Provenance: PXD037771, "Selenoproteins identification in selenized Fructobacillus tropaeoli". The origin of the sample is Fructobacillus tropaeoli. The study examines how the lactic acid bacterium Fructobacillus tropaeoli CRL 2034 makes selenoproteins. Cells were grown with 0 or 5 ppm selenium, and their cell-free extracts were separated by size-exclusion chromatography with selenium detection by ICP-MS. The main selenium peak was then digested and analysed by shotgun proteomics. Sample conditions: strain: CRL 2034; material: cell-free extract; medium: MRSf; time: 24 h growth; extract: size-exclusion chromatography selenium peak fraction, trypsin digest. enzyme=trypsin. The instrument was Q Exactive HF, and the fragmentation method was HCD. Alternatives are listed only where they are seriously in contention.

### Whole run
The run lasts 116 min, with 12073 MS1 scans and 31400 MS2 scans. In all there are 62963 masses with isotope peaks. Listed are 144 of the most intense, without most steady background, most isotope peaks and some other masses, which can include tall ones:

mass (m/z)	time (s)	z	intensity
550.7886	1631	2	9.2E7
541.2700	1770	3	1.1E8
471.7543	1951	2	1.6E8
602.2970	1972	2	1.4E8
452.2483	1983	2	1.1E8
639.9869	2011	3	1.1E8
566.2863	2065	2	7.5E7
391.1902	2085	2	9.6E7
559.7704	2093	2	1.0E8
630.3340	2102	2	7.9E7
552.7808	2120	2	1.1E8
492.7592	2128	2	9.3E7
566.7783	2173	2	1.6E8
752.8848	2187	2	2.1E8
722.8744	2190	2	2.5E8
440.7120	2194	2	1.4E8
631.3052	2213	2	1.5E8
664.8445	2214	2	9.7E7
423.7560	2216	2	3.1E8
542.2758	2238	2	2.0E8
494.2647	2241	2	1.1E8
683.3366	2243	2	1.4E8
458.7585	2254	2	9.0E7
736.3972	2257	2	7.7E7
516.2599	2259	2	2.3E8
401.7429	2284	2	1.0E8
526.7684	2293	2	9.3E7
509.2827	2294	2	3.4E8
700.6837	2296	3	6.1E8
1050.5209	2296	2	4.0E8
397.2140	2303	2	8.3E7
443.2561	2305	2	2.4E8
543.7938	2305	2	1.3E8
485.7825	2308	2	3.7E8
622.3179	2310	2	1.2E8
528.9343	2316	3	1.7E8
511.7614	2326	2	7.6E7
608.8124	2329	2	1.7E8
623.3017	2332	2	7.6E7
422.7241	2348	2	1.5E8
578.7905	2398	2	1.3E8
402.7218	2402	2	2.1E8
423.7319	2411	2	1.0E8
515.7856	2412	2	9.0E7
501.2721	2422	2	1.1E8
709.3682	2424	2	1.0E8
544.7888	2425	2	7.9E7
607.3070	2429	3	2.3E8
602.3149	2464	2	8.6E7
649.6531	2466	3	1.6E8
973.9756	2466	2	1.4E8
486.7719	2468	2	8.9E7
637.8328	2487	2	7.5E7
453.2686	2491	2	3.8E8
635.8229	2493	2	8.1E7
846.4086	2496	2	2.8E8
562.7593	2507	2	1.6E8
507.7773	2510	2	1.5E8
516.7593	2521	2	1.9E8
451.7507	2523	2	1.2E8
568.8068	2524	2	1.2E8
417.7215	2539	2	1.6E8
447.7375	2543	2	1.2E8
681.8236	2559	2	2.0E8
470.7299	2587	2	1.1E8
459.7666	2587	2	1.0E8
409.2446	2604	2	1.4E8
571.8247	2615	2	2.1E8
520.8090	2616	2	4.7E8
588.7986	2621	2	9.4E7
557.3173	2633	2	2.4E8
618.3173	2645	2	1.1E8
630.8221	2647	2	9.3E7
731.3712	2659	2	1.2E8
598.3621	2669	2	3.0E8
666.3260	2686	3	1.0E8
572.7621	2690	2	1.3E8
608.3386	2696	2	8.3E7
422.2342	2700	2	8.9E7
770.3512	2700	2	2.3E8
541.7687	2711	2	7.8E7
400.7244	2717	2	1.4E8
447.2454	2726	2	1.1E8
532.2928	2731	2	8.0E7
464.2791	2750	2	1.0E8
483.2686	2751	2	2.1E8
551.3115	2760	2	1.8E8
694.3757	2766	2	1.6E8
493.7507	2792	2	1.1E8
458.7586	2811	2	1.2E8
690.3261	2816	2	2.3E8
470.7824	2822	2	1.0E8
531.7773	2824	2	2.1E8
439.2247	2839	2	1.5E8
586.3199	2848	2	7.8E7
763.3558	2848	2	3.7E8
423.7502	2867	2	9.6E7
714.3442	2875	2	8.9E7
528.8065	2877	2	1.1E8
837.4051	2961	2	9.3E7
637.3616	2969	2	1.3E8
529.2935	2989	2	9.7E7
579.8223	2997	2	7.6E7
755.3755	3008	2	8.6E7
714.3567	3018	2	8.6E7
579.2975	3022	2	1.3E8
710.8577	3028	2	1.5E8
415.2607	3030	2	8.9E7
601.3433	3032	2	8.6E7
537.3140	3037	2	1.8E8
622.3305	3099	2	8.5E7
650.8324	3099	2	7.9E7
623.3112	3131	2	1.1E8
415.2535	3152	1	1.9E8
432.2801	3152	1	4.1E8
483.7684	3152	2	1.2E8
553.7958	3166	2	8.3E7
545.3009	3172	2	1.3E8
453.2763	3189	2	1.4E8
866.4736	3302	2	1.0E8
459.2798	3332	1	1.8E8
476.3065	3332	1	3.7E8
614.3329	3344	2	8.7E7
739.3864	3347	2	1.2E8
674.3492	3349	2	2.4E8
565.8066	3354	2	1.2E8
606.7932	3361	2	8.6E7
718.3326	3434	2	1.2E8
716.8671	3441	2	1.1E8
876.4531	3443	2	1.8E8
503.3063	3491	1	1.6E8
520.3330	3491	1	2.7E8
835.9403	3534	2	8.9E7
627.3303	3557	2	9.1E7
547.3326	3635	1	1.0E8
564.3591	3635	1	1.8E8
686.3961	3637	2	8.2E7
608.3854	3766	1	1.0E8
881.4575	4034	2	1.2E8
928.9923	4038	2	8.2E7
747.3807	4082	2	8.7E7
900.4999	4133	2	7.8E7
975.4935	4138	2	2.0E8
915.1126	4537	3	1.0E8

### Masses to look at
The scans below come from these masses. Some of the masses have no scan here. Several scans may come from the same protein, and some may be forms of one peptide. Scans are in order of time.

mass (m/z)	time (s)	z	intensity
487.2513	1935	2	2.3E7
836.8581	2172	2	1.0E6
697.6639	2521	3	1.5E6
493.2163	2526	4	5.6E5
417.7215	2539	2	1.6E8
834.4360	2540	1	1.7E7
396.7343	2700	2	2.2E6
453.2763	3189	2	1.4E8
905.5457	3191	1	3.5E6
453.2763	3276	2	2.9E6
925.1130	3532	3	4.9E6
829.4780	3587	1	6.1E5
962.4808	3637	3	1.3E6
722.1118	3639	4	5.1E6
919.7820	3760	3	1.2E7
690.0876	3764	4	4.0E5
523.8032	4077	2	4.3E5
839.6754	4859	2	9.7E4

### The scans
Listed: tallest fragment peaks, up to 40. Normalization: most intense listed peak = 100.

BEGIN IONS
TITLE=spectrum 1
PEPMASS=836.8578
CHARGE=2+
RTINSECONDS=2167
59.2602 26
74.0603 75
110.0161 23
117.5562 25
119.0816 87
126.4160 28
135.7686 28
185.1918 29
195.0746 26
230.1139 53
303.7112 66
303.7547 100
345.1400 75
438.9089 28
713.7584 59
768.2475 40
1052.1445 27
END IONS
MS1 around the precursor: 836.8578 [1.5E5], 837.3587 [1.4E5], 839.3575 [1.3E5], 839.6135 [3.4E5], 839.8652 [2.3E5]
Best match: TQDFYNEQEGGQEK
Reliability: 60%
Fragment matches: b2 at 230.1139, b3 at 345.1400, a1 at 74.0603

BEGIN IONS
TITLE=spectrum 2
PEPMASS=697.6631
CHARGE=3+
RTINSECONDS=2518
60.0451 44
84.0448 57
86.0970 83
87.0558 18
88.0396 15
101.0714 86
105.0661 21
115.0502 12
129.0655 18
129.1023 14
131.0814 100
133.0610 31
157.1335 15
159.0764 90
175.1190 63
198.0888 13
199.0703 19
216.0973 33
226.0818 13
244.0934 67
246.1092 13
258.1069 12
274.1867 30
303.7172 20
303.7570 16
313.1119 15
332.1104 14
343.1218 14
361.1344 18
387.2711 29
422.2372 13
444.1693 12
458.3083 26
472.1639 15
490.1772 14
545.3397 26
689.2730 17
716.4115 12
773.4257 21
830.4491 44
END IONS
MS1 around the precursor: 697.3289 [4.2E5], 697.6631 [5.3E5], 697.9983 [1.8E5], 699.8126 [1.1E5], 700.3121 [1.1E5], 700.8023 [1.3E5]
Best match: SASDEQALDQSQGGGNSALVR via the M+1 peak
Reliability: 98%
Fragment matches: y1 at 175.1190, y2 at 274.1867, y3 at 387.2711, y4 at 458.3083, y5 at 545.3397, y7 at 716.4115, y8 at 773.4257, y9 at 830.4491, b2 at 159.0764, b3 at 246.1092, b4 at 361.1344, b5 at 490.1772, b7 at 689.2730, b4-H2O at 343.1218, b5-H2O at 472.1639, a1 at 60.0451, a2 at 131.0814, GG internal at 115.0502, QS-H2O internal at 198.0888, QS internal at 216.0973, DQ internal at 244.0934, EQ internal at 258.1069, SDE internal at 332.1104, DEQA internal at 444.1693, Imm-E-H2O at 84.0448, Imm-L/I at 86.0970, Imm-N at 87.0558, Imm-D at 88.0396, Imm-Q at 101.0714

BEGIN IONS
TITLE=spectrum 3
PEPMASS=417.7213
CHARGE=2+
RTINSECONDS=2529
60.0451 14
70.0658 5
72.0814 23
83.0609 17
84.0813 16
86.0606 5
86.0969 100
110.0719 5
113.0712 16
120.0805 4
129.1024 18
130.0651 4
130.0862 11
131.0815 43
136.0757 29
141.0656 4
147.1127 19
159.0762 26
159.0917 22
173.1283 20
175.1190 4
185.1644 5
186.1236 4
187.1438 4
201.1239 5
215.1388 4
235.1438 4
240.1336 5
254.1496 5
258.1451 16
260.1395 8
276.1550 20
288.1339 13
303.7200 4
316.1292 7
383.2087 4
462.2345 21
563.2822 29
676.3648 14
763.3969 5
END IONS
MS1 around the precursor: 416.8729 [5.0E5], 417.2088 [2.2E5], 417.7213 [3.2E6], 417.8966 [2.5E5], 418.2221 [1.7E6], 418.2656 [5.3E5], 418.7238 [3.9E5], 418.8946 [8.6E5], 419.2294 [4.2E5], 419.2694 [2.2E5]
Best match: ASLTWEK
Reliability: 99%
Fragment matches: y1 at 147.1127, y2 at 276.1550, y3 at 462.2345, y4 at 563.2822, y5 at 676.3648, y6 at 763.3969, b2 at 159.0762, y1-H2O at 129.1024, y1-NH3 at 130.0862, y2-H2O at 258.1451, b2-H2O at 141.0656, b3-H2O at 254.1496, a2 at 131.0815, SL-CO internal at 173.1283, LT-CO internal at 187.1438, SL internal at 201.1239, LT internal at 215.1388, TW-CO internal at 260.1395, TW internal at 288.1339, WE internal at 316.1292, Imm-S at 60.0451, Imm-K-NH3 at 84.0813, Imm-L/I at 86.0969, Imm-W at 159.0917

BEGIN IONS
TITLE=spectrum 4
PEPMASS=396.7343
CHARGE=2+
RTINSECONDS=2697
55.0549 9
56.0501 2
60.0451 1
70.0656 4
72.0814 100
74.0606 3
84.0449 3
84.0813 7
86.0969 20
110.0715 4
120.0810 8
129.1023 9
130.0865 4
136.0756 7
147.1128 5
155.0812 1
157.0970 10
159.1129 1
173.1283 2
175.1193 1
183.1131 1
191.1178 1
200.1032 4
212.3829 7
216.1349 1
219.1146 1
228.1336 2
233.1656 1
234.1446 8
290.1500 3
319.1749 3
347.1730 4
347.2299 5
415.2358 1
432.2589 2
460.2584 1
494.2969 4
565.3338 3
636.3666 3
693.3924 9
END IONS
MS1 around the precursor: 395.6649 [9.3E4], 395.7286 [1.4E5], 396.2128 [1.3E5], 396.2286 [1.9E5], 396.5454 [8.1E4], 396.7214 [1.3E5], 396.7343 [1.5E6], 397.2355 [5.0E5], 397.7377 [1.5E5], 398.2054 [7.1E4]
Best match: VGAAFLSK
Reliability: 99%
Fragment matches: y1 at 147.1128, y2 at 234.1446, y3 at 347.2299, y4 at 494.2969, y5 at 565.3338, y6 at 636.3666, y7 at 693.3924, b2 at 157.0970, b3 at 228.1336, y1-NH3 at 130.0865, y2-H2O at 216.1349, a2 at 129.1023, AF-CO internal at 191.1178, GAA internal at 200.1032, AF internal at 219.1146, AAF internal at 290.1500, GAAF internal at 347.1730, Imm-S at 60.0451, Imm-V at 72.0814, Imm-K-NH3 at 84.0813, Imm-L/I at 86.0969, Imm-F at 120.0810

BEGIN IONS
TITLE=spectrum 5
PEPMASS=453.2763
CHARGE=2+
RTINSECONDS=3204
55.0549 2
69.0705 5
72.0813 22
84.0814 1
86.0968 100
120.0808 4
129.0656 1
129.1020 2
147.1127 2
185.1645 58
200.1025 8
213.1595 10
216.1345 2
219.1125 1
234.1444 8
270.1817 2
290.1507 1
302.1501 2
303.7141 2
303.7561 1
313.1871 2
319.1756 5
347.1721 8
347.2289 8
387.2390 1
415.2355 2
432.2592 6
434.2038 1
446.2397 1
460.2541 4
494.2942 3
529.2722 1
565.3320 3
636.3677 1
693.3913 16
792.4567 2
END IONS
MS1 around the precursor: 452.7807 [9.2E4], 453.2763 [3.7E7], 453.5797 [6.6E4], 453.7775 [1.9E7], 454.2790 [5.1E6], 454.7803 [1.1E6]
Relative to scan 4, this peptide measures about 113.08 Da heavier. Recurring here: that scan's y1, y2, y3, y4, y5, y6 and y7. Shifted by that mass: that scan's b2 to 270.1817 (b3 here).
Best match: IVGAAFLSK
Reliability: 99%
Fragment matches: y1 at 147.1127, y2 at 234.1444, y3 at 347.2289, y4 at 494.2942, y5 at 565.3320, y6 at 636.3677, y7 at 693.3913, y8 at 792.4567, b2 at 213.1595, b3 at 270.1817, y1-H2O at 129.1020, y2-H2O at 216.1345, a2 at 185.1645, GA internal at 129.0656, GAA internal at 200.1025, AF internal at 219.1125, AAF internal at 290.1507, GAAF internal at 347.1721, Imm-V at 72.0813, Imm-K-NH3 at 84.0814, Imm-L/I at 86.0968, Imm-F at 120.0808

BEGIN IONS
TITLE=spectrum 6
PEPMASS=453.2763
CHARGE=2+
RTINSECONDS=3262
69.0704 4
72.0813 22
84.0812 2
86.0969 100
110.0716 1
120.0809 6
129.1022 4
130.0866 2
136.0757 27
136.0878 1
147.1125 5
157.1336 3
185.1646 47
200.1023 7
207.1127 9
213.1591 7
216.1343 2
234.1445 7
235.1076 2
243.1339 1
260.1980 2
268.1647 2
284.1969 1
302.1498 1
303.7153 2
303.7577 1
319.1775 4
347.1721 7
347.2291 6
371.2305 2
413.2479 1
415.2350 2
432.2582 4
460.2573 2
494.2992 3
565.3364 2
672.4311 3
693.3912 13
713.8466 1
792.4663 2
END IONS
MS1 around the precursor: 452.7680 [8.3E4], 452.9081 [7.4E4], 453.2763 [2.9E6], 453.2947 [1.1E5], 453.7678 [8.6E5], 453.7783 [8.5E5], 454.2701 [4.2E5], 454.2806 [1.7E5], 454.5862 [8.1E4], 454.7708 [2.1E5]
The same precursor as scan 5. Shared peaks include that scan's b2, y1, y2, y3, y4, y5, y7 and y8.
Best match: IVGAAFLSK
Reliability: 99%
Fragment matches: y1 at 147.1125, y2 at 234.1445, y3 at 347.2291, y4 at 494.2992, y5 at 565.3364, y7 at 693.3912, y8 at 792.4663, b2 at 213.1591, y1-H2O at 129.1022, y1-NH3 at 130.0866, y2-H2O at 216.1343, a2 at 185.1646, GAA internal at 200.1023, GAAF internal at 347.1721, Imm-V at 72.0813, Imm-K-NH3 at 84.0812, Imm-L/I at 86.0969, Imm-F at 120.0809

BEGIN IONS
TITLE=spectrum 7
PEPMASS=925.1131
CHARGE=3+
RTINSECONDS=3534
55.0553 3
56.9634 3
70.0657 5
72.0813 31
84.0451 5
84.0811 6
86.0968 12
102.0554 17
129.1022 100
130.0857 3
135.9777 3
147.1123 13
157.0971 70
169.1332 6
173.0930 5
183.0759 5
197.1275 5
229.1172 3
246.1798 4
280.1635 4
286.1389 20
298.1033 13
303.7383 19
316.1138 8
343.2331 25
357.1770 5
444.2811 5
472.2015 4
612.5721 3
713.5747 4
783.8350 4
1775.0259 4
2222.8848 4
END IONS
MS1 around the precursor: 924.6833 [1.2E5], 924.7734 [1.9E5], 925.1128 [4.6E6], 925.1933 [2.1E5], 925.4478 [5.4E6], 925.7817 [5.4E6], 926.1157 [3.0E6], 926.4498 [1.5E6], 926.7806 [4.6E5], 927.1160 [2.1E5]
Best match: GVEADSVTISEDYRPDFM[+15.9949]LSTTPVK
Reliability: 90%
Fragment matches: y1 at 147.1123, y2 at 246.1798, y3 at 343.2331, y4 at 444.2811, b2 at 157.0971, b3 at 286.1389, b4 at 357.1770, b5 at 472.2015, y1-NH3 at 130.0857, a2 at 129.1022, PV-CO internal at 169.1332, PV internal at 197.1275, VE internal at 229.1172, EAD-H2O internal at 298.1033, EAD internal at 316.1138, Imm-P at 70.0657, Imm-V at 72.0813, Imm-E-H2O at 84.0451, Imm-K-NH3 at 84.0811, Imm-L/I at 86.0968, Imm-E at 102.0554

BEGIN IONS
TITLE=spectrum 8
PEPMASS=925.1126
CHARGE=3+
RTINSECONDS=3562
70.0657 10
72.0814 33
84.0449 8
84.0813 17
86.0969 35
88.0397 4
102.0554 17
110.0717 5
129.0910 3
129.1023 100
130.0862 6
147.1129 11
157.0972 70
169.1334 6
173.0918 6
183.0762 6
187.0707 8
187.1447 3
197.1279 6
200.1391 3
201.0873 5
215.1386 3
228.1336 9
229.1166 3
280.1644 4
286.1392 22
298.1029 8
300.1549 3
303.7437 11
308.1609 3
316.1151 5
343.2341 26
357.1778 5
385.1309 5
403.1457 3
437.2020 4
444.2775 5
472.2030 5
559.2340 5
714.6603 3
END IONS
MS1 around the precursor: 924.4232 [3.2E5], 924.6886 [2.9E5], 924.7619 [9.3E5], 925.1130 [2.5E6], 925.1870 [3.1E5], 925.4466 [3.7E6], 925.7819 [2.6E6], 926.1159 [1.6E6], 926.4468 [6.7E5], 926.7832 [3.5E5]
The same precursor as scan 7 and at about the same time. Shared peaks include that scan's b2, b3, b4, b5, y1, y3 and y4.
Best match: GVEADSVTISEDYRPDFM[+15.9949]LSTTPVK
Reliability: 90%
Fragment matches: y1 at 147.1129, y3 at 343.2341, y4 at 444.2775, b2 at 157.0972, b3 at 286.1392, b4 at 357.1778, b5 at 472.2030, b6 at 559.2340, y1-NH3 at 130.0862, a2 at 129.1023, PV-CO internal at 169.1334, EA-CO internal at 173.0918, EA-H2O internal at 183.0762, AD internal at 187.0707, TI-CO internal at 187.1447, PV internal at 197.1279, EA internal at 201.0873, TI internal at 215.1386, VE internal at 229.1166, EAD-H2O internal at 298.1029, VEA internal at 300.1549, EAD internal at 316.1151, EADS internal at 403.1457, Imm-P at 70.0657, Imm-V at 72.0814, Imm-E-H2O at 84.0449, Imm-K-NH3 at 84.0813, Imm-L/I at 86.0969, Imm-D at 88.0397, Imm-E at 102.0554

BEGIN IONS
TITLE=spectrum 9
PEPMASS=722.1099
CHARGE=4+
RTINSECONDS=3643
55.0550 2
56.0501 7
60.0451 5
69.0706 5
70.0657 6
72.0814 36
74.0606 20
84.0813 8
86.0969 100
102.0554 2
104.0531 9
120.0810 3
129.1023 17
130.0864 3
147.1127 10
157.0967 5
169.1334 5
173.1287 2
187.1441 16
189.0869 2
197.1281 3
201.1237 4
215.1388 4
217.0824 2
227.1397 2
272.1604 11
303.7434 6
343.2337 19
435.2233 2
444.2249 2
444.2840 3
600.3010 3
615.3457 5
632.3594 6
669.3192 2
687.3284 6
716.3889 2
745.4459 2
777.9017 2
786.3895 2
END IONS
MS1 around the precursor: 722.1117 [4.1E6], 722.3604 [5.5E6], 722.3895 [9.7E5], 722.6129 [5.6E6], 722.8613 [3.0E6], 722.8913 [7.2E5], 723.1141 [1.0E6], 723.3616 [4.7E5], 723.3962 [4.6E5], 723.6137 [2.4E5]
Against scan 7, this peptide measures about 112.09 Da heavier. Shared peaks include scan 7's y1, y3 and y4.
Best match: KGVEADSVTISEDYRPDFMLSTTPVK
Reliability: 90%
Fragment matches: y1 at 147.1127, y1^2 at 74.0606, y3 at 343.2337, y4 at 444.2840, y6 at 632.3594, y7 at 745.4459, y13^2 at 777.9017, b6 at 600.3010, b7 at 687.3284, b8 at 786.3895, b9^2 at 444.2249, y1-H2O at 129.1023, y1-NH3 at 130.0864, b7-H2O at 669.3192, b9-H2O^2 at 435.2233, GV internal at 157.0967, PV-CO internal at 169.1334, VT-CO internal at 173.1287, TI-CO internal at 187.1441, ST internal at 189.0869, PV internal at 197.1281, VT internal at 201.1237, TI internal at 215.1388, SE internal at 217.0824, Imm-S at 60.0451, Imm-P at 70.0657, Imm-V at 72.0814, Imm-K-NH3 at 84.0813, Imm-L/I at 86.0969, Imm-E at 102.0554, Imm-M at 104.0531, Imm-F at 120.0810

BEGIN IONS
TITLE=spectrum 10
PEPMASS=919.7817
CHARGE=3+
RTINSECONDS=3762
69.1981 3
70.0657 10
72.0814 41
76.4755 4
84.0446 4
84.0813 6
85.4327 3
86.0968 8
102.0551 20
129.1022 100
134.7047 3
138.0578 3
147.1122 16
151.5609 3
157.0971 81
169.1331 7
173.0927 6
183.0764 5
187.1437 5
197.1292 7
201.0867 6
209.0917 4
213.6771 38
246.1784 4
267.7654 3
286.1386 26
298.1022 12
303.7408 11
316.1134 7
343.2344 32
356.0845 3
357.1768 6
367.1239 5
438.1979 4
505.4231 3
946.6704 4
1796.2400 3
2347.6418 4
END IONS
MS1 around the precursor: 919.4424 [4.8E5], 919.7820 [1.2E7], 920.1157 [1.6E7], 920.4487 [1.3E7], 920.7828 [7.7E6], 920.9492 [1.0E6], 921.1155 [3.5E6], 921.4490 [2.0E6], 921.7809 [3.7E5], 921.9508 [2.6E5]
Compared with scan 8, the neutral mass is about 15.99 Da lighter. Recurring here: that scan's b2, b3, b4, y1 and y3.
Best match: GVEADSVTISEDYRPDFMLSTTPVK
Reliability: 90%
Fragment matches: y1 at 147.1122, y2 at 246.1784, y3 at 343.2344, b2 at 157.0971, b3 at 286.1386, b4 at 357.1768, a2 at 129.1022, PV-CO internal at 169.1331, EA-CO internal at 173.0927, EA-H2O internal at 183.0764, PV internal at 197.1292, EA internal at 201.0867, EAD-H2O internal at 298.1022, EAD internal at 316.1134, Imm-P at 70.0657, Imm-V at 72.0814, Imm-E-H2O at 84.0446, Imm-K-NH3 at 84.0813, Imm-L/I at 86.0968, Imm-E at 102.0551

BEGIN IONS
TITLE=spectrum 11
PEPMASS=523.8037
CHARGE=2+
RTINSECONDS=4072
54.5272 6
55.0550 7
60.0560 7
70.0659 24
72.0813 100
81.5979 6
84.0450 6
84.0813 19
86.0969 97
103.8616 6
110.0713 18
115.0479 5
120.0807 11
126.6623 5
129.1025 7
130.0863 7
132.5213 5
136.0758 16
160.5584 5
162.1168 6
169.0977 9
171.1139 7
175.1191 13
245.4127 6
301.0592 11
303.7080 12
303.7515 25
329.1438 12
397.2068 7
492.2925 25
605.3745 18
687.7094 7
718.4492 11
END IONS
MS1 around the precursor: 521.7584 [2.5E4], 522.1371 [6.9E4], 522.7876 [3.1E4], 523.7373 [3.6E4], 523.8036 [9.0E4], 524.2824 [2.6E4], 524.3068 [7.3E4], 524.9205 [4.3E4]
Best match: VNDLLGLFR
Reliability: 98%
Fragment matches: y1 at 175.1191, y4 at 492.2925, y5 at 605.3745, y6 at 718.4492, b3 at 329.1438, LG internal at 171.1139, Imm-V at 72.0813, Imm-L/I at 86.0969, Imm-F at 120.0807

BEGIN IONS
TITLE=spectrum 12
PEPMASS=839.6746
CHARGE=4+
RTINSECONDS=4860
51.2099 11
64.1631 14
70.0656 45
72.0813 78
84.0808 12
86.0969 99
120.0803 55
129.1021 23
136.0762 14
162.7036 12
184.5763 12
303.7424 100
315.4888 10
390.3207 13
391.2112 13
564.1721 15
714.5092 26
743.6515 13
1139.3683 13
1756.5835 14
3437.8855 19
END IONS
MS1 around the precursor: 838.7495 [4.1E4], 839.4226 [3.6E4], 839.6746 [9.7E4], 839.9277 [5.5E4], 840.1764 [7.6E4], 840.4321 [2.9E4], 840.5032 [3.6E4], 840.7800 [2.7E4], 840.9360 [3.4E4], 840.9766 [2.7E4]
Best match: unidentified

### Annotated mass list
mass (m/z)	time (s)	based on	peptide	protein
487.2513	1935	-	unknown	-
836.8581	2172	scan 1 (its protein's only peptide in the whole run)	TQDFYNEQEGGQEK (uncertain)	Membrane protein involved in the export of O-antigen and teichoic acid (RfbX) (A0ABM9MRY1), if the peptide is right (rests on one peptide)
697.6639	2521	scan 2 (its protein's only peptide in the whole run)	SASDEQALDQSQGGGNSALVR via the M+1 peak	Membrane protein involved in the export of O-antigen and teichoic acid (RfbX) (A0ABM9MRY1) (rests on one peptide)
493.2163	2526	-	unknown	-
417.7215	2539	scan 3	ASLTWEK	Or a related oxidoreductase (FadH2) (A0ABN9YIA0)
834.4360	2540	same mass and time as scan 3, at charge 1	ASLTWEK	Or a related oxidoreductase (FadH2) (A0ABN9YIA0)
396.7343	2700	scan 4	VGAAFLSK	Or a related oxidoreductase (FadH2) (A0ABN9YIA0)
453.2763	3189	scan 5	IVGAAFLSK	Or a related oxidoreductase (FadH2) (A0ABN9YIA0)
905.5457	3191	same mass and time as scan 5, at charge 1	IVGAAFLSK	Or a related oxidoreductase (FadH2) (A0ABN9YIA0)
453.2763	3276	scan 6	IVGAAFLSK	Or a related oxidoreductase (FadH2) (A0ABN9YIA0)
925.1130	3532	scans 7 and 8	GVEADSVTISEDYRPDFM[+15.9949]LSTTPVK	Or a related oxidoreductase (FadH2) (A0ABN9YIA0)
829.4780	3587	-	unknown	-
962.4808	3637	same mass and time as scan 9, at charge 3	KGVEADSVTISEDYRPDFMLSTTPVK	Or a related oxidoreductase (FadH2) (A0ABN9YIA0)
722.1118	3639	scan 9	KGVEADSVTISEDYRPDFMLSTTPVK	Or a related oxidoreductase (FadH2) (A0ABN9YIA0)
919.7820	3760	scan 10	GVEADSVTISEDYRPDFMLSTTPVK	Or a related oxidoreductase (FadH2) (A0ABN9YIA0)
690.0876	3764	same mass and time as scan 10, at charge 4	GVEADSVTISEDYRPDFMLSTTPVK	Or a related oxidoreductase (FadH2) (A0ABN9YIA0)
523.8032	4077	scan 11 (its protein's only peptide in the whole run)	VNDLLGLFR	Flippase GtrA (Transmembrane translocase of bactoprenol-linked glucose) (GtrA) (A0ABM9MR32) (rests on one peptide)
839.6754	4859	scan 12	unknown	-

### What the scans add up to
- Scans 3, 4, 5, 6, 7, 8, 9 and 10: 5 peptides of Or a related oxidoreductase (FadH2) (R53137_KAKDMLNK_00078, A0ABN9YIA0). These scans cover residues 347-379 and 384-392 of its 446 residues.